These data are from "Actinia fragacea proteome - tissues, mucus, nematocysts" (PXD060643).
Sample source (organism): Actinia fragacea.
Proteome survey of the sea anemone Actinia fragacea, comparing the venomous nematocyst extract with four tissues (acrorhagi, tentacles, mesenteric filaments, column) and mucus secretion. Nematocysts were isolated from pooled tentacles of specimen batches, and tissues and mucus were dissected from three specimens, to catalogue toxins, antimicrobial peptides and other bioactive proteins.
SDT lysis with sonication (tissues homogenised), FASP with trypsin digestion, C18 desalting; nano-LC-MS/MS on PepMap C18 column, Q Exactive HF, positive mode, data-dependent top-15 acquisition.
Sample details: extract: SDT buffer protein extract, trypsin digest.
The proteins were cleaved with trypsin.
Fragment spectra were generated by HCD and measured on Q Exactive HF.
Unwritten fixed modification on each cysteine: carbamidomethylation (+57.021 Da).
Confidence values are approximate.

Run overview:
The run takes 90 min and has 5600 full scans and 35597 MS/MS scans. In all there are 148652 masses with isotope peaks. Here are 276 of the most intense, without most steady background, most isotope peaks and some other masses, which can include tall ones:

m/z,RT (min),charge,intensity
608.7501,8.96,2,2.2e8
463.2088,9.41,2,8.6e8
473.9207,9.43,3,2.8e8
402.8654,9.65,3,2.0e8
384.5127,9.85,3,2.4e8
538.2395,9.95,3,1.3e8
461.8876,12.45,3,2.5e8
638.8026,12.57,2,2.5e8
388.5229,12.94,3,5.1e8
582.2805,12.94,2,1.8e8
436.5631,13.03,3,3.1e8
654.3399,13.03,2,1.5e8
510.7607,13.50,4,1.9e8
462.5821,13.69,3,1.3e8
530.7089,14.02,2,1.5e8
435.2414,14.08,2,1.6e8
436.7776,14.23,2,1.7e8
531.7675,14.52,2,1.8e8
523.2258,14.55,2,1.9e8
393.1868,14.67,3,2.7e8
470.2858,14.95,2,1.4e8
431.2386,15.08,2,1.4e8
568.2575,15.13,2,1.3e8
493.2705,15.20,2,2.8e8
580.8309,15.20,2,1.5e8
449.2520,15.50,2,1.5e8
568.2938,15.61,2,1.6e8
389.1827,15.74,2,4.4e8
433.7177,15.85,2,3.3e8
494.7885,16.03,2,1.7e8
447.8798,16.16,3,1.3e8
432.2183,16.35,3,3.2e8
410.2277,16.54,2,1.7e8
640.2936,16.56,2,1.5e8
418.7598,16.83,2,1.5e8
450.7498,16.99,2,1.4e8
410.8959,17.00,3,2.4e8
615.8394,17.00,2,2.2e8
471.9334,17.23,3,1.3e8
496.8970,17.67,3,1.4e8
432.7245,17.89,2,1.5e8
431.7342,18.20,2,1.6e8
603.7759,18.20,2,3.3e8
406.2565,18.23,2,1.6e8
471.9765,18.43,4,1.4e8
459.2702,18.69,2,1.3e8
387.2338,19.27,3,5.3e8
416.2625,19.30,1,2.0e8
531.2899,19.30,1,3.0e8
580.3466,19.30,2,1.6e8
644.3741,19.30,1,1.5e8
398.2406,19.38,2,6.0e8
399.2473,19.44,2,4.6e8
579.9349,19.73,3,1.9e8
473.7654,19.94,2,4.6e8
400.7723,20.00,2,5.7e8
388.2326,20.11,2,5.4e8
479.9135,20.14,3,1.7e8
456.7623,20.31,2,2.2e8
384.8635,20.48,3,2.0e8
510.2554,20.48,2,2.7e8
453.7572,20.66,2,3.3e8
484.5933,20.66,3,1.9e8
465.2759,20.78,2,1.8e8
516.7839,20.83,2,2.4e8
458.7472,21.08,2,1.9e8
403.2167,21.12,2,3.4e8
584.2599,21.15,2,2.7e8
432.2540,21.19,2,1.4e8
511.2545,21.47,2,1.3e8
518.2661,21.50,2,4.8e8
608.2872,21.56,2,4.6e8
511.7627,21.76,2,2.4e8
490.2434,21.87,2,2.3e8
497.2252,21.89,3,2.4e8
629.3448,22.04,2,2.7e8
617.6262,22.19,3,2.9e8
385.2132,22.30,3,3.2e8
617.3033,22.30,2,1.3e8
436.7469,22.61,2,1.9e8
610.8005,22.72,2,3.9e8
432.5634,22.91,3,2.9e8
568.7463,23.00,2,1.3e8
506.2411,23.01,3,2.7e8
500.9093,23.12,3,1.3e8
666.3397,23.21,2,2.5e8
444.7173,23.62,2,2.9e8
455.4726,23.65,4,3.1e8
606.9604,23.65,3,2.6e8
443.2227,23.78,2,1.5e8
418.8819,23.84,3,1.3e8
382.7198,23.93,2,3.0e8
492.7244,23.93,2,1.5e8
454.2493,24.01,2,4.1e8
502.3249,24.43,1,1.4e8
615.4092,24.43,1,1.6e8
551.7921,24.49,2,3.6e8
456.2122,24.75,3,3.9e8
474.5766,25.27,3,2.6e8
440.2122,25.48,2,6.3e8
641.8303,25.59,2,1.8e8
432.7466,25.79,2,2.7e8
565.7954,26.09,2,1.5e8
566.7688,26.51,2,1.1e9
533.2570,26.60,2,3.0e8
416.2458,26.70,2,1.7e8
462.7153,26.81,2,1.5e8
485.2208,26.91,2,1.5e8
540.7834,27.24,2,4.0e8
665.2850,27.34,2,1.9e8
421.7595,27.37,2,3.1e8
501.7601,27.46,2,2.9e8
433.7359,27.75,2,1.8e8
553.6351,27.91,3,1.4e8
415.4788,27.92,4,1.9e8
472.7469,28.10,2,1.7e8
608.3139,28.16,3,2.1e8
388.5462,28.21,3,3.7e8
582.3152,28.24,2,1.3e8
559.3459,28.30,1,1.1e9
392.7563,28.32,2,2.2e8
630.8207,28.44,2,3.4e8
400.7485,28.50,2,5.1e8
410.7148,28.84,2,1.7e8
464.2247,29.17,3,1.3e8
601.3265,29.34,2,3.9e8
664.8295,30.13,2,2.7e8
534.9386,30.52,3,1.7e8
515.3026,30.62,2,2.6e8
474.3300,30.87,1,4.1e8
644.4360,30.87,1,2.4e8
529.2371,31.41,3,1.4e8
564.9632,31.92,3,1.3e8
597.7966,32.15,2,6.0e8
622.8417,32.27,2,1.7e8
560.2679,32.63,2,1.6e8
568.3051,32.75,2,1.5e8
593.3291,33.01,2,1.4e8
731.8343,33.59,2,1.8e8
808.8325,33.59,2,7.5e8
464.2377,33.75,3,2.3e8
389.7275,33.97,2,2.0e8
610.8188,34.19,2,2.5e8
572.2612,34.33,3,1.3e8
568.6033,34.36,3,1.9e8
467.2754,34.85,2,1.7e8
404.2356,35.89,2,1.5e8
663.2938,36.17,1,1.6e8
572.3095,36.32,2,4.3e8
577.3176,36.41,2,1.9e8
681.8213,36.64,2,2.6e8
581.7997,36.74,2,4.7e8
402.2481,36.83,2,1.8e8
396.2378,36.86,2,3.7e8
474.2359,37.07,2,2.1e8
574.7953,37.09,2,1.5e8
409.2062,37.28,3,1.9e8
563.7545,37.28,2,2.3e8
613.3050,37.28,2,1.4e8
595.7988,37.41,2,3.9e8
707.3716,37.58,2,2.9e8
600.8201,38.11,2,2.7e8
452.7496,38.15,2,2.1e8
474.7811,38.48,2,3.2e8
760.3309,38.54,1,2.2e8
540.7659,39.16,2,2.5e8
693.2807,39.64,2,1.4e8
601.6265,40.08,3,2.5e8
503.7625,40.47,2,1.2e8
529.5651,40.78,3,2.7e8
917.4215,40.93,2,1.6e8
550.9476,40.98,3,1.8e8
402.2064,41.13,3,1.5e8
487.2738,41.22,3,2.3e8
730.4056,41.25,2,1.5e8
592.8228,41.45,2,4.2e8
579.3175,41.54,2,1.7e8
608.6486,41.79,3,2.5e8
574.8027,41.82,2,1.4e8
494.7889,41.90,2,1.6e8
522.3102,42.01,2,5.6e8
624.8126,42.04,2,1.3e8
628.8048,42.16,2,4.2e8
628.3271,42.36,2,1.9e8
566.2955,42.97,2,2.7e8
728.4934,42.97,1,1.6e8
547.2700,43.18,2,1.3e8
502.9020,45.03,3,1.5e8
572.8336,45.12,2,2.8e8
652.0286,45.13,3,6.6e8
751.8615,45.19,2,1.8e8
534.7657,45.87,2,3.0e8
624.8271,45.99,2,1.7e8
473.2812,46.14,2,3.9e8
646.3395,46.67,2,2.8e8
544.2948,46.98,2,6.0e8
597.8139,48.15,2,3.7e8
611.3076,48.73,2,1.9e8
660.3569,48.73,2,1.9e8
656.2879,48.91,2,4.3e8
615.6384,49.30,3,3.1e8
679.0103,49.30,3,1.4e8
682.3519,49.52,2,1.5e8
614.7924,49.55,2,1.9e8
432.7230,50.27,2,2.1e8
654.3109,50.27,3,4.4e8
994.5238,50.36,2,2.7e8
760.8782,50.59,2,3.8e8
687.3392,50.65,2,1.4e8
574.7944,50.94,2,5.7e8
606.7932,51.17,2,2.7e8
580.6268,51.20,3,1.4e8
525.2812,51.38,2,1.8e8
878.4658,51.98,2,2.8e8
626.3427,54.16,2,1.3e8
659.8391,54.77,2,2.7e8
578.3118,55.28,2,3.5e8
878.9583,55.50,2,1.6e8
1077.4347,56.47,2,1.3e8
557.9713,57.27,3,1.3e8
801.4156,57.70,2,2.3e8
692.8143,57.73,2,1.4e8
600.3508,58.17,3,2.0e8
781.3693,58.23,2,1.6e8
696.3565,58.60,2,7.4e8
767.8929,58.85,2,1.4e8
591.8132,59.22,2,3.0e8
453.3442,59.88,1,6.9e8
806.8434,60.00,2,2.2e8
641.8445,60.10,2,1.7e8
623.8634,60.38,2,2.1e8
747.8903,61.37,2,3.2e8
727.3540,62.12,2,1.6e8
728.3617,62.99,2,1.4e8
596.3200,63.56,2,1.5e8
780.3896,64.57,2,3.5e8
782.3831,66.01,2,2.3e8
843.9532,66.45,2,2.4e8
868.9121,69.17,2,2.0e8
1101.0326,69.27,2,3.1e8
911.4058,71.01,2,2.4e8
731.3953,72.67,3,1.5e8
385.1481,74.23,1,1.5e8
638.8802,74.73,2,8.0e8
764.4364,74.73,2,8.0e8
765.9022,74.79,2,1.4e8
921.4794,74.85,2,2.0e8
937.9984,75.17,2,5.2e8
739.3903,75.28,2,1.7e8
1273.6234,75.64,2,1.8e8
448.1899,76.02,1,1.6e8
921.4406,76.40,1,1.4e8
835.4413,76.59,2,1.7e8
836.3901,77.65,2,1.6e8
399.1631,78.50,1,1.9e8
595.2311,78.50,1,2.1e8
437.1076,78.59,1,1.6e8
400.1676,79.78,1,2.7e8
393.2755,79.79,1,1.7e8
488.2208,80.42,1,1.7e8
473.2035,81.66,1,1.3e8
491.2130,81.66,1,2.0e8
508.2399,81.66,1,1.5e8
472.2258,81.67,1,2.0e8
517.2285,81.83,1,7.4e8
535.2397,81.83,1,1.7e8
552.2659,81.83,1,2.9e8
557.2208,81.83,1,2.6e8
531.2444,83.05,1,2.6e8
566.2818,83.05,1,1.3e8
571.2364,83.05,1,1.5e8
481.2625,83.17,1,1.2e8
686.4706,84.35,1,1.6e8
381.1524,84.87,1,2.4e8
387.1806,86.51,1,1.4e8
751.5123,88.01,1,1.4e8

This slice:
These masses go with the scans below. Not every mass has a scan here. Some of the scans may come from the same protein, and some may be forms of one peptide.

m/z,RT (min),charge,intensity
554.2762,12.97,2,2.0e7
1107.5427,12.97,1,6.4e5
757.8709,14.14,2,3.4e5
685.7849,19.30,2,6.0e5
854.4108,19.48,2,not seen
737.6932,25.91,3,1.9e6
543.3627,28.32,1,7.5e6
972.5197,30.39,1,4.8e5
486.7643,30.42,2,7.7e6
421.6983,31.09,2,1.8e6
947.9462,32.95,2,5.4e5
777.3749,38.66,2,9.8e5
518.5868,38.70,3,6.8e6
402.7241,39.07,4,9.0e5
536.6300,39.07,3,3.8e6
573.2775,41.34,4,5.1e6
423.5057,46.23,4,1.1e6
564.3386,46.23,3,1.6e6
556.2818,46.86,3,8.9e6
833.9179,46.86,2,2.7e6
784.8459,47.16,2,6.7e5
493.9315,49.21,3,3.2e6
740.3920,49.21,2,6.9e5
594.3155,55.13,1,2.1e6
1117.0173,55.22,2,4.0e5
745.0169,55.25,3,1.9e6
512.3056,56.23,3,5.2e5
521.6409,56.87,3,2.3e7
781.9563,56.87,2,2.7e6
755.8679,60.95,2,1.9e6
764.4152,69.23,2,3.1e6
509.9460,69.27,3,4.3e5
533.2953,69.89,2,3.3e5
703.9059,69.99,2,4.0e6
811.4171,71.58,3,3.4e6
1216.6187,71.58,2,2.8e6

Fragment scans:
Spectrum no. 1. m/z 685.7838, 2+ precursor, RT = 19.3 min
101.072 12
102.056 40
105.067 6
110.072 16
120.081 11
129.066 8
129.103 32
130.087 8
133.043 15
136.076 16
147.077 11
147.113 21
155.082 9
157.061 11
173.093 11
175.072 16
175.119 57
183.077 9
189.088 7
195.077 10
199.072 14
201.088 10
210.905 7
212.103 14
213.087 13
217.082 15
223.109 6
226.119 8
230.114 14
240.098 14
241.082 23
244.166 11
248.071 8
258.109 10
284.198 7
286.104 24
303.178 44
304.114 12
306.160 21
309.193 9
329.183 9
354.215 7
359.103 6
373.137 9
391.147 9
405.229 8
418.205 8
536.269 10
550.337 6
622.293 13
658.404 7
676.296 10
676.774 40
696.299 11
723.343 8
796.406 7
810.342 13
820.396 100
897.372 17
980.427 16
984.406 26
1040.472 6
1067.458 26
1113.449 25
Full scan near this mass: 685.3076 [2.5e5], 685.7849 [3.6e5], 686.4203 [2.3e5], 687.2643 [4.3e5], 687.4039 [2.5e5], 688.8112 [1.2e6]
Assignment: QEESSNCMVMR - 0.90
Identified fragments: y1 at 175.12, y2 at 306.16, y3 at 405.23, y4 at 536.27, y5 at 696.30, y6 at 810.34, y7 at 897.37, y8 at 984.41, y9 at 1113.45, b2 at 258.11, b2-H2O at 240.10, b2-NH3 at 241.08, a1 at 101.07, a2 at 230.11, prec-H2O^2 at 676.77, internal ESS-H2O at 286.10, internal ESS at 304.11, internal CMV at 391.15, E immonium at 102.06, C(cam) immonium at 133.04

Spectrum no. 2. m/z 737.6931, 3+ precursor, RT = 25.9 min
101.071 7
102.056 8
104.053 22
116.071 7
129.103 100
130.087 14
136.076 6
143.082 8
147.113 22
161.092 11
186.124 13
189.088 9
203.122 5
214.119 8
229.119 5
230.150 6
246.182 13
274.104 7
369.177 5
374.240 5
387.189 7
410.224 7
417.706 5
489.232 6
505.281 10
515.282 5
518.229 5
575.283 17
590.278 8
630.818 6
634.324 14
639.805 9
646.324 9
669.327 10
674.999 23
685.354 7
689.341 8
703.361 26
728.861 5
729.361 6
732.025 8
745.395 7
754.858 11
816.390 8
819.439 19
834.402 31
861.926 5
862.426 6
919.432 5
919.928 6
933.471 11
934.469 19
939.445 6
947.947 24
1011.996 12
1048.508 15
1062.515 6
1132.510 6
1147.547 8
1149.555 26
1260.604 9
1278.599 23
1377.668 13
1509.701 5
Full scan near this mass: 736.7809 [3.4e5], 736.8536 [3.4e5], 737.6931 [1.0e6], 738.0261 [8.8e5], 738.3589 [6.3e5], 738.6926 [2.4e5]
Assignment: GTKGD[+14.0157]TLM[+15.9949]VETNDGKEMQVK - 0.75; GTK[+14.0157]GDTLM[+15.9949]VETNDGKEMQVK - 0.15
Identified fragments for the first candidate: y1 at 147.11, y2 at 246.18, y3 at 374.24, y4 at 505.28, y5 at 634.32, y7 at 819.44, y7^2 at 410.22, y8 at 934.47, y9 at 1048.51, y10 at 1149.56, y10^2 at 575.28, y11 at 1278.60, y11^2 at 639.81, y12 at 1377.67, y12^2 at 689.34, b8 at 834.40, b8^2 at 417.71, b9 at 933.47, b10 at 1062.52, y1-H2O at 129.10, y1-NH3 at 130.09, y6-NH3 at 745.40, b8-H2O at 816.39, prec-NH3^3 at 732.03, internal KG at 186.12, internal VE at 229.12, internal TK at 230.15, Q immonium at 101.07, E immonium at 102.06, M immonium at 104.05

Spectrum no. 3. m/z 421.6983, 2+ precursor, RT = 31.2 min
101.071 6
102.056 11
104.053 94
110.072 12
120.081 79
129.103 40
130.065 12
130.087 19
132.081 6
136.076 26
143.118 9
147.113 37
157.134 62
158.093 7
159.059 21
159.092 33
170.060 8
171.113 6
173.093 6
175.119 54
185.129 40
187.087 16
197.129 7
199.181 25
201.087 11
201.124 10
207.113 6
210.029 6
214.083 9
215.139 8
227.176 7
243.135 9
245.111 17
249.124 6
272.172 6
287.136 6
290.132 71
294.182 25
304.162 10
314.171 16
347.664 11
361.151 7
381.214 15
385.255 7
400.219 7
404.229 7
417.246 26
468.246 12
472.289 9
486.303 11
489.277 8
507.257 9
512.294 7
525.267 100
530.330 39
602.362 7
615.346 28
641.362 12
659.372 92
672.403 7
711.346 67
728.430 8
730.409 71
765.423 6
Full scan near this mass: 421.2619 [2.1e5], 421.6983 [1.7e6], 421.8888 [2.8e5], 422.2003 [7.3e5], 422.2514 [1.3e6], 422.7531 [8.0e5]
Assignment: MWGSSFK - 0.99
Identified fragments: y1 at 147.11, y2 at 294.18, y3 at 381.21, y4 at 468.25, y5 at 525.27, y6 at 711.35, y1-H2O at 129.10, y1-NH3 at 130.09, y5-H2O at 507.26, y6-NH3^2 at 347.66, a2 at 290.13, M immonium at 104.05, F immonium at 120.08, W immonium at 159.09

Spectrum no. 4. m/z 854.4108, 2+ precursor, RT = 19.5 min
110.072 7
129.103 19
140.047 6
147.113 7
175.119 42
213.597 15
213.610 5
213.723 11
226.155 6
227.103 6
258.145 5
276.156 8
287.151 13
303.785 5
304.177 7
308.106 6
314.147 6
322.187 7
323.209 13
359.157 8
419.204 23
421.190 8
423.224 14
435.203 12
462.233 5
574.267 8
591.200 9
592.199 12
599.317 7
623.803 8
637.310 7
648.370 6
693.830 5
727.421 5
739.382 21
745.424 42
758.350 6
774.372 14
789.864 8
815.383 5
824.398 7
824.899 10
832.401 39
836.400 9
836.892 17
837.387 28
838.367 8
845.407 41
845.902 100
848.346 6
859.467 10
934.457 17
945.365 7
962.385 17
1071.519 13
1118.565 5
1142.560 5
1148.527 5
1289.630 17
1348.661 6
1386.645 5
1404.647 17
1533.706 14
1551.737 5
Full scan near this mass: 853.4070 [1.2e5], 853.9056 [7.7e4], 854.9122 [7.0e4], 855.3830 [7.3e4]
Assignment: KDDTEQMNPPKFEK with an M+1 precursor - 0.99
Identified fragments: y1 at 147.11, y2 at 276.16, y3 at 423.22, y5 at 648.37, y6 at 745.42, y7 at 859.47, y9 at 1118.57, y11 at 1348.66, y13^2 at 789.86, b3 at 359.16, b7 at 848.35, b8 at 962.39, y1-H2O at 129.10, y2-H2O at 258.15, y6-H2O at 727.42, b2-NH3 at 227.10, b8-NH3 at 945.37, internal PPK at 323.21, internal PPKFE at 599.32

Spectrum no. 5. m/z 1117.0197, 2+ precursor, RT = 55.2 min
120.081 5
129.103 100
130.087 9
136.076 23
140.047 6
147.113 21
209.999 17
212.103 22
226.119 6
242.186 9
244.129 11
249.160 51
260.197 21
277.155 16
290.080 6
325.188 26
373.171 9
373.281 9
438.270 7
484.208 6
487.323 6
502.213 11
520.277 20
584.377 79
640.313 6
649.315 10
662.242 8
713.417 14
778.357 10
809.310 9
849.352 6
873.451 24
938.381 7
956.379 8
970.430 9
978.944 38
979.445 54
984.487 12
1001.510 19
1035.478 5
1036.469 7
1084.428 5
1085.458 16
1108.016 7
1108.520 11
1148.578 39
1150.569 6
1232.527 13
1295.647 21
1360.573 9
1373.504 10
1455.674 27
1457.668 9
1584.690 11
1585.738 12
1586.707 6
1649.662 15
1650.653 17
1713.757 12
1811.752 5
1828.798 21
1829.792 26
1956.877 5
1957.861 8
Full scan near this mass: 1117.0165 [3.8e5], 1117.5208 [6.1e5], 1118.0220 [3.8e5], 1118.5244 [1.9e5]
Assignment: YIKDEECFFQCEPNLIK - 0.99
Identified fragments: y1 at 147.11, y2 at 260.20, y3 at 373.28, y4 at 487.32, y5 at 584.38, y6 at 713.42, y7 at 873.45, y8 at 1001.51, y9 at 1148.58, y10 at 1295.65, y11 at 1455.67, y13 at 1713.76, y14 at 1828.80, y15 at 1956.88, y15^2 at 978.94, y16^2 at 1035.48, b2 at 277.16, b4 at 520.28, b5 at 649.32, b6 at 778.36, b7 at 938.38, b8 at 1085.46, b9 at 1232.53, b10 at 1360.57, b12 at 1649.66, y1-H2O at 129.10, y1-NH3 at 130.09, y2-H2O at 242.19, y8-NH3 at 984.49, y14-NH3 at 1811.75, y15-NH3^2 at 970.43, a2 at 249.16, prec-H2O^2 at 1108.02, prec-NH3^2 at 1108.52, internal PN at 212.10, internal KD at 244.13, internal EC at 290.08, internal PNL at 325.19, internal KDE at 373.17, internal PNLI at 438.27, internal KDEE at 502.21, F immonium at 120.08, Y immonium at 136.08, y15^2+i at 979.45, b12+i at 1650.65, y14+i at 1829.79

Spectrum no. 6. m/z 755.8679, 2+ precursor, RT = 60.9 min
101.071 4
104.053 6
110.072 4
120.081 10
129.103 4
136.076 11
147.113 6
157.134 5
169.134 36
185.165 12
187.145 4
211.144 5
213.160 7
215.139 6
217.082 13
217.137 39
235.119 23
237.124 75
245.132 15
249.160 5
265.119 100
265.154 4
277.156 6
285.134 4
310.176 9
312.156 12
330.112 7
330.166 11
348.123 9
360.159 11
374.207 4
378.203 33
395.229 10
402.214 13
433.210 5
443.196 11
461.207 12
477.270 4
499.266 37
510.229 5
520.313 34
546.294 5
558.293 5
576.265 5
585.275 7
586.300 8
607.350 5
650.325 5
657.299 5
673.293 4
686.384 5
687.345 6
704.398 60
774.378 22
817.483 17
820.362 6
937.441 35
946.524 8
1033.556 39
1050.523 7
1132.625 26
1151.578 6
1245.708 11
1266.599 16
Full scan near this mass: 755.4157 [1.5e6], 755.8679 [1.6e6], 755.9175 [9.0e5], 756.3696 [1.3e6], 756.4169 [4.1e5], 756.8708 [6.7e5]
Assignment: LMDTLYSTSPHFV - 0.99
Identified fragments: y2 at 265.15, y3 at 402.21, y4 at 499.27, y5 at 586.30, y6 at 687.35, y7 at 774.38, y8 at 937.44, y9 at 1050.52, y10 at 1151.58, y11 at 1266.60, b2 at 245.13, b3 at 360.16, b4 at 461.21, b4-H2O at 443.20, a2 at 217.14, a4 at 433.21, internal DTL-H2O at 312.16, internal MDT-H2O at 330.11, internal DTL at 330.17, internal MDT at 348.12, internal TLY at 378.20, M immonium at 104.05, H immonium at 110.07, F immonium at 120.08, Y immonium at 136.08

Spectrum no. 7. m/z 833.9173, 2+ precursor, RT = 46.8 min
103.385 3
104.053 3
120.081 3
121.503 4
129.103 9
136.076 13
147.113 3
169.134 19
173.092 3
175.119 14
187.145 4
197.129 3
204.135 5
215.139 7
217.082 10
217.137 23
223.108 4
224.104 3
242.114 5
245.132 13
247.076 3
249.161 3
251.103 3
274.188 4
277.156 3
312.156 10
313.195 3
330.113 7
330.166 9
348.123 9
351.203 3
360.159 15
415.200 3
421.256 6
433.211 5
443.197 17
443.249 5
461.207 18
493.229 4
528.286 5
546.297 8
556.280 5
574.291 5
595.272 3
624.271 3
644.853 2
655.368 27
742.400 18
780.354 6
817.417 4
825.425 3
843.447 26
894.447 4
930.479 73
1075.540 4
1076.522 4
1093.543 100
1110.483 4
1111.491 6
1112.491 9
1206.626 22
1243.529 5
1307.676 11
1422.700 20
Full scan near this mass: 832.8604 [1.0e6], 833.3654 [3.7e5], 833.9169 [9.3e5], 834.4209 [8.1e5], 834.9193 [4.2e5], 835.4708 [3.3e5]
Compared with scan 6, this peptide measures about 156.10 Da heavier. The peaks in common include scan 6's b2, b3 and b4. Moved by the same mass: that scan's y2 to 421.26 (y3 here), y4 to 655.37 (y5 here), y5 to 742.40 (y6 here), y6 to 843.45 (y7 here), y7 to 930.48 (y8 here).
Assignment: LMDTLYSTSPHFVR - 0.99
Identified fragments: y1 at 175.12, y2 at 274.19, y3 at 421.26, y5 at 655.37, y6 at 742.40, y7 at 843.45, y8 at 930.48, y9 at 1093.54, y10 at 1206.63, y11 at 1307.68, y12 at 1422.70, b2 at 245.13, b3 at 360.16, b4 at 461.21, b5 at 574.29, y9-H2O at 1075.54, y9-NH3 at 1076.52, b4-H2O at 443.20, b5-H2O at 556.28, a2 at 217.14, a4 at 433.21, a5 at 546.30, internal TL-CO at 187.15, internal TL-H2O at 197.13, internal TL at 215.14, internal DT at 217.08, internal YS-CO at 223.11, internal MD at 247.08, internal LY-CO at 249.16, internal YS at 251.10, internal LY at 277.16, internal DTL-H2O at 312.16, internal MDT-H2O at 330.11, internal DTL at 330.17, internal MDT at 348.12, internal DTLY at 493.23, M immonium at 104.05, F immonium at 120.08, Y immonium at 136.08
Probable co-eluting peptide: ATSYMGCIGQDEFGK [z=2] - y1 at 147.11, b2 at 173.09, y2 at 204.14, y3 at 351.20, y5 at 595.27, y7 at 780.35, y10 at 1110.48

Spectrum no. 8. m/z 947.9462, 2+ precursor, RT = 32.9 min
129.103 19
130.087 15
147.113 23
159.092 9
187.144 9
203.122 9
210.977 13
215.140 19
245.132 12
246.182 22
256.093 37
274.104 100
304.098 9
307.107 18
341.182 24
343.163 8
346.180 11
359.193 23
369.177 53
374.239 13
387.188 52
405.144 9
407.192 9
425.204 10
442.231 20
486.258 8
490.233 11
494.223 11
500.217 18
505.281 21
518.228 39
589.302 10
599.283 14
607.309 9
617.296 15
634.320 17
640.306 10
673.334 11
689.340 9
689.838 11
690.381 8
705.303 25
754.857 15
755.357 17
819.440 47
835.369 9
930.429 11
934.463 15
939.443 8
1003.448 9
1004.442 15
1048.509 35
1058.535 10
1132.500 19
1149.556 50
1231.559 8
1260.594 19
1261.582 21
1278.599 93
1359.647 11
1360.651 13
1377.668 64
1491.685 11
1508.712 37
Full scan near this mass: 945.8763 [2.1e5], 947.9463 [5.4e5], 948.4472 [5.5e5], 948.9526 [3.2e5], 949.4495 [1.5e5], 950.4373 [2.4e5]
Assignment: GDTLMVETNDGKEMQVK - 0.99
Identified fragments: y1 at 147.11, y2 at 246.18, y3 at 374.24, y4 at 505.28, y5 at 634.32, y7 at 819.44, y8 at 934.46, y9 at 1048.51, y10 at 1149.56, y11 at 1278.60, y12 at 1377.67, y12^2 at 689.34, y13 at 1508.71, y13^2 at 754.86, b3 at 274.10, b4 at 387.19, b5 at 518.23, b6 at 617.30, b12 at 1261.58, y1-H2O at 129.10, y1-NH3 at 130.09, y11-H2O at 1260.59, y12-H2O at 1359.65, y12-NH3 at 1360.65, y13-NH3 at 1491.69, b3-H2O at 256.09, b4-H2O at 369.18, b5-H2O at 500.22, b6-H2O at 599.28, a4 at 359.19, a5 at 490.23, a6 at 589.30, prec-NH3^2 at 939.44, internal TL-CO at 187.14, internal TL at 215.14, internal LM at 245.13, internal TLM at 346.18, y12^2+i at 689.84, y13^2+i at 755.36

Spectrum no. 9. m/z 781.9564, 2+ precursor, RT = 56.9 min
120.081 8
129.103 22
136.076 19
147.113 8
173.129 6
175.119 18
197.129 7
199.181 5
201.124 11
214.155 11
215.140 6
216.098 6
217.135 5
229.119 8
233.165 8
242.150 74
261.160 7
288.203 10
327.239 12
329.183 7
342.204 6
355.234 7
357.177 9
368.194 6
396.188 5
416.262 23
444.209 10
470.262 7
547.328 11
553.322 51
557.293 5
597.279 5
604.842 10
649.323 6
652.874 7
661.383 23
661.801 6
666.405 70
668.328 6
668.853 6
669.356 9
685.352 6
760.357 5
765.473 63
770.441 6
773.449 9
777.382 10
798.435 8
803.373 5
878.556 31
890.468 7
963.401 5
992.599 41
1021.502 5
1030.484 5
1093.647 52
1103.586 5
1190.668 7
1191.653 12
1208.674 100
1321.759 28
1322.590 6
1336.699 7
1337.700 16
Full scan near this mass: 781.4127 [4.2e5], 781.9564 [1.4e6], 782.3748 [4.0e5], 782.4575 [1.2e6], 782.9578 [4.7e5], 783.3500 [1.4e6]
Assignment: AGIIDTNLVLHQLR - 0.99
Identified fragments: y1 at 175.12, y2 at 288.20, y3 at 416.26, y4 at 553.32, y5 at 666.41, y6 at 765.47, y7 at 878.56, y8 at 992.60, y9 at 1093.65, y9^2 at 547.33, y10 at 1208.67, y10^2 at 604.84, y11 at 1321.76, y11^2 at 661.38, b3 at 242.15, b4 at 355.23, b5 at 470.26, b7 at 685.35, b8 at 798.44, y10-H2O at 1190.67, y10-NH3 at 1191.65, y11-NH3^2 at 652.87, b7-NH3 at 668.33, a3 at 214.16, a4 at 327.24, a8 at 770.44, prec-NH3^2 at 773.45, internal ID-CO at 201.12, internal TN at 216.10, internal ID at 229.12, internal TNL at 329.18, internal IID at 342.20, internal IDTN at 444.21
Probable co-eluting peptide: LKEEHYTEYEMIQEMIEK [z=3] - y1 at 147.11, y5 at 649.32, y6 at 777.38, y7 at 890.47, y8 at 1021.50, b8 at 1030.48, b10 at 1322.59

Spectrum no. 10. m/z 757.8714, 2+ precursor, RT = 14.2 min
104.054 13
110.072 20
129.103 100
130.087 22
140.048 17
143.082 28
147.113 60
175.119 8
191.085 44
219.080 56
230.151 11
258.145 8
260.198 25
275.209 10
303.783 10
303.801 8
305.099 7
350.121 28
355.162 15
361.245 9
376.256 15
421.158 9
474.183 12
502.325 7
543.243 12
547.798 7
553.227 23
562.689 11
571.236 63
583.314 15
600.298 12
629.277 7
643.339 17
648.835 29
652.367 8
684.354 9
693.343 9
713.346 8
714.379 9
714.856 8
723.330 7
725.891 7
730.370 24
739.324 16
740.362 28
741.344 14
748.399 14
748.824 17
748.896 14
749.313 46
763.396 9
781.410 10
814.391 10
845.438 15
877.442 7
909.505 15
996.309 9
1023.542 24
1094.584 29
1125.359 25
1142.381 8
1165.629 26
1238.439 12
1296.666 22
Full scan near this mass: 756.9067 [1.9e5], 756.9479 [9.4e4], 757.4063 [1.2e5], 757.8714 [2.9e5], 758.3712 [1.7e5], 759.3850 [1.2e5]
Assignment: AMMSANKEFETKK - 0.99
Identified fragments: y1 at 147.11, y2 at 275.21, y3 at 376.26, y5 at 652.37, y6 at 781.41, y7 at 909.51, y8 at 1023.54, y9 at 1094.58, y9^2 at 547.80, b4 at 421.16, y1-H2O at 129.10, y1-NH3 at 130.09, y6-H2O at 763.40, y12-H2O^2 at 713.35, b5-H2O at 474.18, internal MMS at 350.12, M immonium at 104.05

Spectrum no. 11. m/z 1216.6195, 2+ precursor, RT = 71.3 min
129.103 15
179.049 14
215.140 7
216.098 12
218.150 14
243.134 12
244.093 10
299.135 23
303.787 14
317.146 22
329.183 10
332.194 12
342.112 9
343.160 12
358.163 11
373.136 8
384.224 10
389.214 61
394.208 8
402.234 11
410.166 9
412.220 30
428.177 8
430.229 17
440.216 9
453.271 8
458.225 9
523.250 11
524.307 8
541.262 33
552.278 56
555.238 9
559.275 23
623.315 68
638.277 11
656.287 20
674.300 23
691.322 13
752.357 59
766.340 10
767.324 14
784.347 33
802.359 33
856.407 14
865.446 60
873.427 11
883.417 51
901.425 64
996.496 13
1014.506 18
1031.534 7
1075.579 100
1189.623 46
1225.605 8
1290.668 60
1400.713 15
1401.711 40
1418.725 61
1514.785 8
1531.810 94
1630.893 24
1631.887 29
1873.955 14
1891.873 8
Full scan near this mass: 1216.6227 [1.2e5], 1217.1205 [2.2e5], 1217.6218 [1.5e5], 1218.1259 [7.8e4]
Assignment: TGGTLEDQVIQTNPILEAYGNAK - 0.99
Identified fragments: y2 at 218.15, y3 at 332.19, y4 at 389.21, y5 at 552.28, y6 at 623.32, y7 at 752.36, y8 at 865.45, y10 at 1075.58, y11 at 1189.62, y12 at 1290.67, y13 at 1418.73, y14 at 1531.81, y15 at 1630.89, y17 at 1873.96, b3 at 216.10, b4 at 317.15, b5 at 430.23, b6 at 559.28, b7 at 674.30, b8 at 802.36, b9 at 901.43, b10 at 1014.51, y1-H2O at 129.10, y13-H2O at 1400.71, y13-NH3 at 1401.71, y14-NH3 at 1514.79, b4-H2O at 299.14, b5-H2O at 412.22, b6-H2O at 541.26, b7-H2O at 656.29, b8-H2O at 784.35, b9-H2O at 883.42, b10-H2O at 996.50, b12-H2O at 1225.61, a5 at 402.23, a9 at 873.43, internal TL at 215.14, internal LE at 243.13, internal DQ at 244.09, internal GGTL at 329.18, internal DQV at 343.16, internal LED at 358.16, internal EDQ at 373.14, internal PILE at 453.27, internal PILEA at 524.31, y15+i at 1631.89

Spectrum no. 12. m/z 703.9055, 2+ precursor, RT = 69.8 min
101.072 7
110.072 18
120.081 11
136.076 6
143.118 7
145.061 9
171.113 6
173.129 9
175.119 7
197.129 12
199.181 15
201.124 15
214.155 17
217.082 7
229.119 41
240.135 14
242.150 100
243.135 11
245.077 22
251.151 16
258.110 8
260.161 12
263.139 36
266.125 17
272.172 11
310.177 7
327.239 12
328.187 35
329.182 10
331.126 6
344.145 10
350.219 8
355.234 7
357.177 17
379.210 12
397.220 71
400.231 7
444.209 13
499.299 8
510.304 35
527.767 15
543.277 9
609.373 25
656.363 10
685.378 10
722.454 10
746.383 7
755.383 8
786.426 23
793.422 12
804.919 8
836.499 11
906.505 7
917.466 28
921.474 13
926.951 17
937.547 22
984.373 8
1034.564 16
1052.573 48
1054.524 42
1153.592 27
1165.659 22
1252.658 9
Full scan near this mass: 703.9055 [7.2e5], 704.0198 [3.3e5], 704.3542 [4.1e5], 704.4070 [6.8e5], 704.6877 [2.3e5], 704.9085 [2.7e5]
Compared with scan 9, this peptide measures about 156.10 Da lighter. Shared peaks include that scan's b3 and b4. Shifted by that mass: that scan's y3 to 260.16 (y2 here), y4 to 397.22 (y3 here), y5 to 510.30 (y4 here), y6 to 609.37 (y5 here), y7 to 722.45 (y6 here).
Assignment: AGIIDTNLVLHQL - 0.99
Identified fragments: y2 at 260.16, y3 at 397.22, y4 at 510.30, y5 at 609.37, y6 at 722.45, y7 at 836.50, y8 at 937.55, y9 at 1052.57, y10 at 1165.66, b3 at 242.15, b4 at 355.23, y2-NH3 at 243.14, y3-H2O at 379.21, y9-H2O at 1034.56, a2 at 101.07, a3 at 214.16, a4 at 327.24, internal TNL at 329.18, internal DTN at 331.13, internal VLH at 350.22, internal IDTN at 444.21, H immonium at 110.07

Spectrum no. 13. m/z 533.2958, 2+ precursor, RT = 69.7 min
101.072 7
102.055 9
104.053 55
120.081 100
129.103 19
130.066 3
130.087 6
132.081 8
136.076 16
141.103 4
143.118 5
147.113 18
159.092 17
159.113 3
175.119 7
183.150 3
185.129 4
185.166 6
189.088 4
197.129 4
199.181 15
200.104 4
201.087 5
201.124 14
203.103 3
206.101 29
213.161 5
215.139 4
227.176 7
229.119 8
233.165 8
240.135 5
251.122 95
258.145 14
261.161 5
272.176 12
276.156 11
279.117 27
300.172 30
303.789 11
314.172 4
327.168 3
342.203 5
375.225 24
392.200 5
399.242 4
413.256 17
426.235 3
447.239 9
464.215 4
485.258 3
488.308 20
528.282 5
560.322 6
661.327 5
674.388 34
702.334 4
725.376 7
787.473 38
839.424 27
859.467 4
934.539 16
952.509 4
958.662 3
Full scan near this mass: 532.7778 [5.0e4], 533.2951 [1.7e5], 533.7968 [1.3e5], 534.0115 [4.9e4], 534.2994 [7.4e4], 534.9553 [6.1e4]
Assignment: MFLWLVEK - 0.99
Identified fragments: y1 at 147.11, y2 at 276.16, y3 at 375.23, y4 at 488.31, y5 at 674.39, y6 at 787.47, y7 at 934.54, b2 at 279.12, b3 at 392.20, y1-H2O at 129.10, y1-NH3 at 130.09, y2-H2O at 258.15, a2 at 251.12, internal LV-CO at 185.17, internal VE-CO at 201.12, internal LV at 213.16, internal VE at 229.12, internal FL-CO at 233.17, internal FL at 261.16, internal LW-CO at 272.18, internal LW at 300.17, internal LVE at 342.20, internal WLV at 399.24, internal LWL at 413.26, internal FLW at 447.24, internal WLVE at 528.28, internal FLWL at 560.32, E immonium at 102.06, M immonium at 104.05, F immonium at 120.08, W immonium at 159.09

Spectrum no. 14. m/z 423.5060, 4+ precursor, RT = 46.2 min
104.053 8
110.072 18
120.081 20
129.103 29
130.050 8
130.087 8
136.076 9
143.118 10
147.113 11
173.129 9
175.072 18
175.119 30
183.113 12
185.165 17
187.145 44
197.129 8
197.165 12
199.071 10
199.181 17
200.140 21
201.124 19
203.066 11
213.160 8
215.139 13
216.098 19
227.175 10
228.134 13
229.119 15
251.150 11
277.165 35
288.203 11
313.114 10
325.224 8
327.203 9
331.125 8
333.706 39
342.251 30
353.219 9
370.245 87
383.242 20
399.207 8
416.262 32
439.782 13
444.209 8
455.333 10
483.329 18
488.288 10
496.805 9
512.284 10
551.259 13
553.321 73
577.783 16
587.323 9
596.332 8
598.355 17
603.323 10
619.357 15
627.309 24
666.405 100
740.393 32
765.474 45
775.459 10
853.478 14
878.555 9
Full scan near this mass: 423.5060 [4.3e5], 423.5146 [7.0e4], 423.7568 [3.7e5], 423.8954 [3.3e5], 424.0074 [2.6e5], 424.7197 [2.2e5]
Relative to scan 9, this peptide measures about 128.10 Da heavier. The peaks in common include that scan's y1, y2, y3, y4, y5, y6 and y7. Shifted by that mass: that scan's b3 to 370.25 (b4 here), b4 to 483.33 (b5 here), b5 to 598.36 (b6 here).
Assignment: KAGIIDTNLVLHQLR - 0.99
Identified fragments: y1 at 175.12, y2 at 288.20, y3 at 416.26, y4 at 553.32, y4^2 at 277.17, y5 at 666.41, y5^2 at 333.71, y6 at 765.47, y6^2 at 383.24, y7 at 878.56, y7^2 at 439.78, y8^2 at 496.81, b2 at 200.14, b4 at 370.25, b5 at 483.33, b6 at 598.36, y8-NH3^2 at 488.29, y10-NH3^2 at 596.33, b2-NH3 at 183.11, b4-NH3 at 353.22, a4 at 342.25, a5 at 455.33, internal LV-CO at 185.17, internal II-CO at 199.18, internal ID-CO at 201.12, internal LV at 213.16, internal TN at 216.10, internal II at 227.18, internal NL at 228.13, internal ID at 229.12, internal LH at 251.15, internal DTN-H2O at 313.11, internal NLV at 327.20, internal DTN at 331.13, internal IDTN at 444.21, H immonium at 110.07
Probable co-eluting peptide: DSLTLIDDHLK [z=3] - y1 at 147.11, b2 at 203.07, y4 at 512.28, y5 at 627.31, y6 at 740.39, y7 at 853.48

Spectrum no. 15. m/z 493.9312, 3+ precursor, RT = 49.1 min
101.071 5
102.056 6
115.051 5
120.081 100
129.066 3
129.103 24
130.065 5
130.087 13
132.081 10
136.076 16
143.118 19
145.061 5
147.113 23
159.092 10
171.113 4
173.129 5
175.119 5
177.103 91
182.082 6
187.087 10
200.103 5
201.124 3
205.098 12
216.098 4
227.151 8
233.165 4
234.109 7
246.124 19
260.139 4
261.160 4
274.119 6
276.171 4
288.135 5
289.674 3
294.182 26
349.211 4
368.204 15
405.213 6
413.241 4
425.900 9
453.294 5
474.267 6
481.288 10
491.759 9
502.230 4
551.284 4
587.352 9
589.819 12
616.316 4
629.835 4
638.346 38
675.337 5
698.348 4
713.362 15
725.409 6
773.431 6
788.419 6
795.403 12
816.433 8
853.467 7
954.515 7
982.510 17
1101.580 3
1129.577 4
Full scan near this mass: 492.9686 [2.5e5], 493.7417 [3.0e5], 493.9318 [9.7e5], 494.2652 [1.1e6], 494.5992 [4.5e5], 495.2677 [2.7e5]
Assignment: GFPNRIPFQEFK - 0.99
Identified fragments: y1 at 147.11, y2 at 294.18, y4 at 551.28, y5 at 698.35, y6 at 795.40, y9^2 at 589.82, y10^2 at 638.35, y10^3 at 425.90, b2 at 205.10, y1-H2O at 129.10, y1-NH3 at 130.09, y2-H2O at 276.17, y3-H2O at 405.21, y10-NH3^2 at 629.84, b2-H2O at 187.09, a2 at 177.10, internal PNR at 368.20, internal PNRI at 481.29, internal PFQE at 502.23, internal PNRIPF at 725.41, Q immonium at 101.07, E immonium at 102.06, F immonium at 120.08

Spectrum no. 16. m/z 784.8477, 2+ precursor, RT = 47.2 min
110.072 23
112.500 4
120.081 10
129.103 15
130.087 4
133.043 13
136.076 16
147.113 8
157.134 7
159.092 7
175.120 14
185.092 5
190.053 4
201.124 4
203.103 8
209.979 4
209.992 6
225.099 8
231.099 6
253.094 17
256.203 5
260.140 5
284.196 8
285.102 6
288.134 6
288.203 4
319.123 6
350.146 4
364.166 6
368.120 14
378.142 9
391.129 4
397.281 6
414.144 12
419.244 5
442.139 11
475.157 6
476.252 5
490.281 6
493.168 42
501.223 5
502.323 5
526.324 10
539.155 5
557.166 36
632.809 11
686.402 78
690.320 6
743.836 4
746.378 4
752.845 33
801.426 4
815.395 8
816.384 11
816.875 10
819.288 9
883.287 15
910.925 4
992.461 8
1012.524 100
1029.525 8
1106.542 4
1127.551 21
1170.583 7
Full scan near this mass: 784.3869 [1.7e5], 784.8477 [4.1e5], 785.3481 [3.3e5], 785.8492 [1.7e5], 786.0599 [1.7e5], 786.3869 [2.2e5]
Assignment: [+42.0106]-M[+15.9949]DHDPNDPVAMLR - 0.99
Identified fragments: y1 at 175.12, y2 at 288.20, y3 at 419.24, y4 at 490.28, y6 at 686.40, y7 at 801.43, y9 at 1012.52, y10 at 1127.55, y11^2 at 632.81, y12^2 at 690.32, b1 at 190.05, b3 at 442.14, b4 at 557.17, b7 at 883.29, b3-CH4SO at 378.14, b4-CH4SO at 493.17, b4-H2O at 539.16, b7-CH4SO at 819.29, a3 at 414.14, prec-CH4SO^2 at 752.85, internal DH-CO at 225.10, internal DH at 253.09, internal HDP at 350.15, internal DHD at 368.12, H immonium at 110.07

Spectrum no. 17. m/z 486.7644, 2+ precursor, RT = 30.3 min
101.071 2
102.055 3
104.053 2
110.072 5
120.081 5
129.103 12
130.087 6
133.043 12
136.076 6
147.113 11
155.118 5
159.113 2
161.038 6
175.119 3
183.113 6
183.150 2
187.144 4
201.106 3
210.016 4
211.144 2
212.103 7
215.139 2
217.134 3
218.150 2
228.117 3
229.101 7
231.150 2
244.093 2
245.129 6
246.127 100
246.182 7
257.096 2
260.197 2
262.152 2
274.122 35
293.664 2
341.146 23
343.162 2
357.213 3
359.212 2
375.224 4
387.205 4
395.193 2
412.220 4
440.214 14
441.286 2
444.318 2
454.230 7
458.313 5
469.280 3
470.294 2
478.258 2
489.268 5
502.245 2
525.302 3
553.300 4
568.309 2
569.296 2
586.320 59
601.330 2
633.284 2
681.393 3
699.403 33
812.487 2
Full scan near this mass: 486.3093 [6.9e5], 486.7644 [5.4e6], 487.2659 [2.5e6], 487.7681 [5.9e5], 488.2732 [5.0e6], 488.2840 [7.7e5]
Assignment: CIIPNEVK - 0.99
Identified fragments: y1 at 147.11, y2 at 246.18, y3 at 375.22, y4 at 489.27, y5 at 586.32, y5^2 at 293.66, y6 at 699.40, y7 at 812.49, b2 at 274.12, b3 at 387.21, y1-H2O at 129.10, y1-NH3 at 130.09, y3-H2O at 357.21, y5-H2O at 568.31, y5-NH3 at 569.30, y6-H2O at 681.39, a1 at 133.04, a2 at 246.13, a3 at 359.21, internal IP-CO at 183.15, internal IP at 211.14, internal PN at 212.10, internal NE at 244.09, internal PNE at 341.15, internal NEV at 343.16, internal PNEV at 440.21, internal IPNE at 454.23, E immonium at 102.06

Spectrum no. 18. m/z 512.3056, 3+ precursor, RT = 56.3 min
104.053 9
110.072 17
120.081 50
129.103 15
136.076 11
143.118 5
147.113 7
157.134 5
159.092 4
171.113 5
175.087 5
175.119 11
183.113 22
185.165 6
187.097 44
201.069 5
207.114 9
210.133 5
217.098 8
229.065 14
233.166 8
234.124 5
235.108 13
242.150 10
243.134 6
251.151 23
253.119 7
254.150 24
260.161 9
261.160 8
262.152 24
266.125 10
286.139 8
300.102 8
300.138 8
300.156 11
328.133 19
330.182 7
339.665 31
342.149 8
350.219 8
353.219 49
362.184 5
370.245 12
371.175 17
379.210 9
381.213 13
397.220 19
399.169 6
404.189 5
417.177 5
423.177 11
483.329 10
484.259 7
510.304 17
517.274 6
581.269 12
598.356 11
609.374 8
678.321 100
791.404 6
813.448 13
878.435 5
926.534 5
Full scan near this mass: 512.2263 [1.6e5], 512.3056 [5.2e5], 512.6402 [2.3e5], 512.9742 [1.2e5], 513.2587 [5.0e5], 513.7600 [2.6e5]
Compared with scan 12, this peptide measures about 128.10 Da heavier. The peaks in common include that scan's y2, y3, y4 and y5. Shifted by that mass: scan 12's b3 to 370.25 (b4 here), b4 to 483.33 (b5 here).
Assignment: KAGIIDTNLVLHQL - 0.99
Identified fragments: y2 at 260.16, y3 at 397.22, y4 at 510.30, y5 at 609.37, b4 at 370.25, b5 at 483.33, b6 at 598.36, b8 at 813.45, b9 at 926.53, y2-H2O at 242.15, y2-NH3 at 243.13, y3-H2O at 379.21, b2-NH3 at 183.11, b4-NH3 at 353.22, b5-H2O^2 at 233.17, internal VLH at 350.22, H immonium at 110.07

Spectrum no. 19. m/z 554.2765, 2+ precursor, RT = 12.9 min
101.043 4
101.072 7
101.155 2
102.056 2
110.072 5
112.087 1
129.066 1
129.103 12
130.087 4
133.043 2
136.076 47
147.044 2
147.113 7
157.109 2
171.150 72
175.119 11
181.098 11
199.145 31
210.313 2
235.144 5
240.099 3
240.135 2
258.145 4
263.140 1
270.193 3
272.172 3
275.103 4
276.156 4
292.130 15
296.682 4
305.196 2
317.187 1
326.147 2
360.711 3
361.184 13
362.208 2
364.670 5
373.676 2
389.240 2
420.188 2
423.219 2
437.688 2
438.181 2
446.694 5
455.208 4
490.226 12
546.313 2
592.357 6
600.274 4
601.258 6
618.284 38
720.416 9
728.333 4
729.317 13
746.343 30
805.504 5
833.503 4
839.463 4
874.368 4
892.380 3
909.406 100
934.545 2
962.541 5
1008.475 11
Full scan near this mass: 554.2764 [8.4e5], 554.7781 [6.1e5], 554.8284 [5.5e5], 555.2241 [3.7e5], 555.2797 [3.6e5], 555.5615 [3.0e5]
Assignment: VVYQQEGER - 0.99
Identified fragments: y1 at 175.12, y3 at 361.18, y4 at 490.23, y5 at 618.28, y6 at 746.34, y6^2 at 373.68, y7 at 909.41, y7^2 at 455.21, y8 at 1008.48, b2 at 199.15, b3 at 362.21, y1-H2O at 157.11, y5-H2O at 600.27, y5-NH3 at 601.26, y6-H2O at 728.33, y6-NH3 at 729.32, y6-H2O^2 at 364.67, y7-NH3 at 892.38, y7-NH3^2 at 446.69, a2 at 171.15, internal VY-CO at 235.14, internal VY at 263.14, internal YQ at 292.13, internal YQQ at 420.19, Q immonium at 101.07, E immonium at 102.06, R-NH3 immonium at 112.09, Y immonium at 136.08
Probable co-eluting peptide: RLPPQQIEK [z=2] - y1 at 147.11, b2 at 270.19, y2 at 276.16, y3 at 389.24, b5 at 592.36, b6 at 720.42, b7 at 833.50, y7 at 839.46, b8 at 962.54

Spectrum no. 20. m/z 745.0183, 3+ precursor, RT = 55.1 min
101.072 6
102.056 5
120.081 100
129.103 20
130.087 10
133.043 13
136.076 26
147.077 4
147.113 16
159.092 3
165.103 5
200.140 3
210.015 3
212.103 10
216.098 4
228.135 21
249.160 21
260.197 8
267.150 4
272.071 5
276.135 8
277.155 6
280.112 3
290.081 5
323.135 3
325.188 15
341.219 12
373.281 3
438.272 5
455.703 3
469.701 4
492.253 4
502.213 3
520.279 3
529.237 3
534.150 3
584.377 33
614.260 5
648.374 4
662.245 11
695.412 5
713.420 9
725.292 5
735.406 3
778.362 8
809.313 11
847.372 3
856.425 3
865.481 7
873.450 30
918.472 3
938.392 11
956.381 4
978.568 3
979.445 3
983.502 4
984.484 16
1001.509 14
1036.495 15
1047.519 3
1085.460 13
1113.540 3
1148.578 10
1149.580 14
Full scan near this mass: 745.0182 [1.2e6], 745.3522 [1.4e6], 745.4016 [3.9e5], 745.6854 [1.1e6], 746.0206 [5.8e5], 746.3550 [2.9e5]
Same neutral mass as scan 5, in a different charge state and at about the same time. The peaks in common include that scan's y1, y2, y3, y5, y6, y7, y8 and y9.
Assignment: YIKDEECFFQCEPNLIK - 0.99
Identified fragments: y1 at 147.11, y2 at 260.20, y3 at 373.28, y5 at 584.38, y6 at 713.42, y7 at 873.45, y8 at 1001.51, y9 at 1148.58, b2 at 277.16, b4 at 520.28, b6 at 778.36, b7 at 938.39, b7^2 at 469.70, b8 at 1085.46, y1-H2O at 129.10, y1-NH3 at 130.09, y6-H2O at 695.41, y7-NH3 at 856.43, y8-H2O at 983.50, y8-NH3 at 984.48, y8-H2O^2 at 492.25, a2 at 249.16, internal NL-CO at 200.14, internal PN at 212.10, internal NL at 228.14, internal EC-H2O at 272.07, internal FQ at 276.14, internal EC at 290.08, internal PNL at 325.19, internal NLI at 341.22, internal PNLI at 438.27, internal KDEE at 502.21, internal DEEC at 534.15, Q immonium at 101.07, E immonium at 102.06, F immonium at 120.08, C(cam) immonium at 133.04, Y immonium at 136.08, y9+i at 1149.58

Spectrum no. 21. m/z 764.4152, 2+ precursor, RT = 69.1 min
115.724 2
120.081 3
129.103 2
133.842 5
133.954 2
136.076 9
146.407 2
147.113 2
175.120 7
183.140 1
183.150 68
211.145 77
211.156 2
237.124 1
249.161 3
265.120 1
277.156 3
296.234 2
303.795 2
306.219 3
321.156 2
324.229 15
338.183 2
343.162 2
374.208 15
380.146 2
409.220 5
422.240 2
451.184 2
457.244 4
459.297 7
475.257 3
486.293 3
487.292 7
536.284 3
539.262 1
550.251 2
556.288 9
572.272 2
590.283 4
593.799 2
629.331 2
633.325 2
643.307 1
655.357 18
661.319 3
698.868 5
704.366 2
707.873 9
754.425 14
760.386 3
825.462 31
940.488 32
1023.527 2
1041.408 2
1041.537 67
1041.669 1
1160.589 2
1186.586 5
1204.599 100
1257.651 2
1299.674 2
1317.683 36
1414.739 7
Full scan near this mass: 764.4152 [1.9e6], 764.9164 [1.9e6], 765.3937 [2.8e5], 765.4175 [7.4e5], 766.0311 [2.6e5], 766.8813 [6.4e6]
Assignment: LPIYTDAVVFAYR - 0.99
Identified fragments: y1 at 175.12, y2 at 338.18, y3 at 409.22, y4 at 556.29, y5 at 655.36, y6 at 754.43, y7 at 825.46, y8 at 940.49, y9 at 1041.54, y10 at 1204.60, y11 at 1317.68, y12 at 1414.74, y12^2 at 707.87, b2 at 211.15, b3 at 324.23, b4 at 487.29, y2-NH3 at 321.16, y4-NH3 at 539.26, y9-H2O at 1023.53, y10-H2O at 1186.59, y10-H2O^2 at 593.80, y11-H2O at 1299.67, y12-H2O^2 at 698.87, b3-H2O at 306.22, a2 at 183.15, a3 at 296.23, a4 at 459.30, internal YT-CO at 237.12, internal IY-CO at 249.16, internal YT at 265.12, internal IY at 277.16, internal PIY at 374.21, internal YTD at 380.15, internal YTDA at 451.18, internal PIYT at 475.26, internal PIYTD at 590.28, internal PIYTDA at 661.32, F immonium at 120.08, Y immonium at 136.08

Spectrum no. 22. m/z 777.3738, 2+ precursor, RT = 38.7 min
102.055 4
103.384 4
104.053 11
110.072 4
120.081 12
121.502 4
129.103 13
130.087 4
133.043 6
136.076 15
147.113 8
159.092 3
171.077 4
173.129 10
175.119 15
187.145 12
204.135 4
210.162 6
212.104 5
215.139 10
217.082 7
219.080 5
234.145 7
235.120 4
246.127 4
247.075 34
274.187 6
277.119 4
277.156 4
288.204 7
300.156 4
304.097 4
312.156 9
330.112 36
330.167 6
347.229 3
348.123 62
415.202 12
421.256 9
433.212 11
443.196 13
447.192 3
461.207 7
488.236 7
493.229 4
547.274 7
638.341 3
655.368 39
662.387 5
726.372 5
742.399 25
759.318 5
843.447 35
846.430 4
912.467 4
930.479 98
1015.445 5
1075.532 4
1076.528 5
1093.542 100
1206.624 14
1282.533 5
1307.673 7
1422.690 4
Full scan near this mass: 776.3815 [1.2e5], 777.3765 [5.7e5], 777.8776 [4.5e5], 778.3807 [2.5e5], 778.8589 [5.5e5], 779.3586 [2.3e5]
Relative to scan 7, the neutral mass is about 113.09 Da lighter. Shared peaks include that scan's y5, y6, y7, y8, y9, y10, y11 and y12. Shifted by that mass: scan 7's b3 to 247.08 (b2 here), b4 to 348.12 (b3 here), b5 to 461.21 (b4 here).
Assignment: MDTLYSTSPHFVR - 0.99
Identified fragments: y1 at 175.12, y2 at 274.19, y3 at 421.26, y5 at 655.37, y6 at 742.40, y7 at 843.45, y8 at 930.48, y9 at 1093.54, y9^2 at 547.27, y10 at 1206.62, y11 at 1307.67, y12 at 1422.69, b2 at 247.08, b3 at 348.12, b4 at 461.21, y5-NH3 at 638.34, y8-H2O at 912.47, y9-H2O at 1075.53, b3-H2O at 330.11, b4-H2O at 443.20, a2 at 219.08, a4 at 433.21, internal TL-CO at 187.15, internal TL at 215.14, internal DT at 217.08, internal PH at 235.12, internal LY at 277.16, internal DTL-H2O at 312.16, internal DTL at 330.17, internal DTLY at 493.23, M immonium at 104.05, H immonium at 110.07, F immonium at 120.08, Y immonium at 136.08, y9-H2O+i at 1076.53

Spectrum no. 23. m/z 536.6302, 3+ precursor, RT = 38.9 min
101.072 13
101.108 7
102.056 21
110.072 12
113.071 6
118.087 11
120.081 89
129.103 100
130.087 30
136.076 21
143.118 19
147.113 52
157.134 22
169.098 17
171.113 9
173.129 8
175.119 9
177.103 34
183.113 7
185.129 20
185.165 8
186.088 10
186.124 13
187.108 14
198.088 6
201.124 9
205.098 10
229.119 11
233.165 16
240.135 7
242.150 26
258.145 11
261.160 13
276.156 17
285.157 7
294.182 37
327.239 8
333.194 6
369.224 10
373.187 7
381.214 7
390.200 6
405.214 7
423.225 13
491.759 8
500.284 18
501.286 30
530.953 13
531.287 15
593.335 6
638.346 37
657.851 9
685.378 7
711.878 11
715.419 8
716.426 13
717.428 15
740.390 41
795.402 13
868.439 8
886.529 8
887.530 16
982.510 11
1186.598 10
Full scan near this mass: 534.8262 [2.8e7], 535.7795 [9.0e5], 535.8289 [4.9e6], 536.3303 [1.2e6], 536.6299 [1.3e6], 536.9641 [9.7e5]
Relative to scan 15, this peptide measures about 128.10 Da heavier. Shared peaks include that scan's y1, y2, y6 and y10^2. Moved by the same mass: that scan's b2 to 333.19 (b3 here).
Assignment: KGFPNRIPFQEFK - 0.99
Identified fragments: y1 at 147.11, y2 at 294.18, y3 at 423.23, y6 at 795.40, y10^2 at 638.35, y11^2 at 711.88, y12^2 at 740.39, b2 at 186.12, b3 at 333.19, b10^2 at 593.34, b11^2 at 657.85, y1-H2O at 129.10, y1-NH3 at 130.09, y3-H2O at 405.21, b2-NH3 at 169.10, a1 at 101.11, prec-NH3^3 at 530.95, internal PFQ at 373.19, Q immonium at 101.07, E immonium at 102.06, F immonium at 120.08, prec-NH3^3+i at 531.29

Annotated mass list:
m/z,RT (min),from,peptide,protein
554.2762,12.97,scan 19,VVYQQEGER,"Myosin heavy chain, striated muscle-like isoform X1 (A0A6P8IE54)"
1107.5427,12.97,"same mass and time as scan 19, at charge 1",VVYQQEGER,"Myosin heavy chain, striated muscle-like isoform X1 (A0A6P8IE54)"
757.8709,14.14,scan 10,AMMSANKEFETKK,"Myosin heavy chain, striated muscle-like isoform X1 (A0A6P8IE54)"
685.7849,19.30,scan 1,QEESSNCMVMR,Folate receptor gamma-like (A0A6P8IER8)
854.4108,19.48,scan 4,KDDTEQMNPPKFEK with an M+1 precursor,"Myosin heavy chain, striated muscle-like isoform X1 (A0A6P8IE54)"
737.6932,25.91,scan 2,GTKGD[+14.0157]TLM[+15.9949]VETNDGKEMQVK (site uncertain),"Myosin heavy chain, striated muscle-like isoform X1 (A0A6P8IE54)"
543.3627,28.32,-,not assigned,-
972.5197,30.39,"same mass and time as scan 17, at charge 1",CIIPNEVK,"Myosin heavy chain, striated muscle-like isoform X1 (A0A6P8IE54)"
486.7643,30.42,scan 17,CIIPNEVK,"Myosin heavy chain, striated muscle-like isoform X1 (A0A6P8IE54)"
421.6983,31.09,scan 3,MWGSSFK,Folate receptor gamma-like (A0A6P8IER8)
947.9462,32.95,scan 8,GDTLMVETNDGKEMQVK,"Myosin heavy chain, striated muscle-like isoform X1 (A0A6P8IE54)"
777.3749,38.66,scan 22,MDTLYSTSPHFVR,"Myosin heavy chain, striated muscle-like isoform X1 (A0A6P8IE54)"
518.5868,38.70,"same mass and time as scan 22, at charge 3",MDTLYSTSPHFVR,"Myosin heavy chain, striated muscle-like isoform X1 (A0A6P8IE54)"
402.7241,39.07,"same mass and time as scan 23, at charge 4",KGFPNRIPFQEFK,"Myosin heavy chain, striated muscle-like isoform X1 (A0A6P8IE54)"
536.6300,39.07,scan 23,KGFPNRIPFQEFK,"Myosin heavy chain, striated muscle-like isoform X1 (A0A6P8IE54)"
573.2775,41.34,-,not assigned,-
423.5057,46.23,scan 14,KAGIIDTNLVLHQLR,"Myosin heavy chain, striated muscle-like isoform X1 (A0A6P8IE54)"
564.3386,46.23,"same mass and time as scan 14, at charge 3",KAGIIDTNLVLHQLR,"Myosin heavy chain, striated muscle-like isoform X1 (A0A6P8IE54)"
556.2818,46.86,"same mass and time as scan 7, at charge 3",LMDTLYSTSPHFVR,"Myosin heavy chain, striated muscle-like isoform X1 (A0A6P8IE54)"
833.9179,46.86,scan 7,LMDTLYSTSPHFVR,"Myosin heavy chain, striated muscle-like isoform X1 (A0A6P8IE54)"
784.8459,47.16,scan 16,[+42.0106]-M[+15.9949]DHDPNDPVAMLR,"Myosin heavy chain, striated muscle-like isoform X1 (A0A6P8IE54)"
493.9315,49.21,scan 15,GFPNRIPFQEFK,"Myosin heavy chain, striated muscle-like isoform X1 (A0A6P8IE54)"
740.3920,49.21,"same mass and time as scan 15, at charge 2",GFPNRIPFQEFK,"Myosin heavy chain, striated muscle-like isoform X1 (A0A6P8IE54)"
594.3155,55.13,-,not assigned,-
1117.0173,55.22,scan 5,YIKDEECFFQCEPNLIK,Folate receptor gamma-like (A0A6P8IER8)
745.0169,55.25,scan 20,YIKDEECFFQCEPNLIK,Folate receptor gamma-like (A0A6P8IER8)
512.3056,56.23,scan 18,KAGIIDTNLVLHQL,"Myosin heavy chain, striated muscle-like isoform X1 (A0A6P8IE54)"
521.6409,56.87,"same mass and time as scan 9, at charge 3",AGIIDTNLVLHQLR,"Myosin heavy chain, striated muscle-like isoform X1 (A0A6P8IE54)"
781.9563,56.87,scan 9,AGIIDTNLVLHQLR,"Myosin heavy chain, striated muscle-like isoform X1 (A0A6P8IE54)"
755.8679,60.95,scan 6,LMDTLYSTSPHFV,"Myosin heavy chain, striated muscle-like isoform X1 (A0A6P8IE54)"
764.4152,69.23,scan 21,LPIYTDAVVFAYR,"Myosin heavy chain, striated muscle-like isoform X1 (A0A6P8IE54)"
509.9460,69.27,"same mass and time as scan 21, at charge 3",LPIYTDAVVFAYR,"Myosin heavy chain, striated muscle-like isoform X1 (A0A6P8IE54)"
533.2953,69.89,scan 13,MFLWLVEK,"Myosin heavy chain, striated muscle-like isoform X1 (A0A6P8IE54)"
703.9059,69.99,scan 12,AGIIDTNLVLHQL,"Myosin heavy chain, striated muscle-like isoform X1 (A0A6P8IE54)"
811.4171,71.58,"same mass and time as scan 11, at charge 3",TGGTLEDQVIQTNPILEAYGNAK,"Myosin heavy chain, striated muscle-like isoform X1 (A0A6P8IE54)"
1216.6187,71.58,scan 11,TGGTLEDQVIQTNPILEAYGNAK,"Myosin heavy chain, striated muscle-like isoform X1 (A0A6P8IE54)"

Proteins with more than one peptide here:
- Scans 1, 3, 5 and 20: 3 peptides of Folate receptor gamma-like (LOC116300011, A0A6P8IER8, Actinia tenebrosa). These scans cover residues 95-111 and 181-198 of its 237 residues.
- Scans 2, 4, 6, 7, 8, 9, 10, 11, 12, 13, 14, 15, 16, 17, 18, 19, 21, 22 and 23: 19 peptides of Myosin heavy chain, striated muscle-like isoform X1 (LOC116299520, A0A6P8IE54, Actinia tenebrosa). These scans cover residues 1-13, 18-30, 48-81, 126-138, 208-230, 269-277, 432-439, 649-685 and 698-710 of its 1948 residues.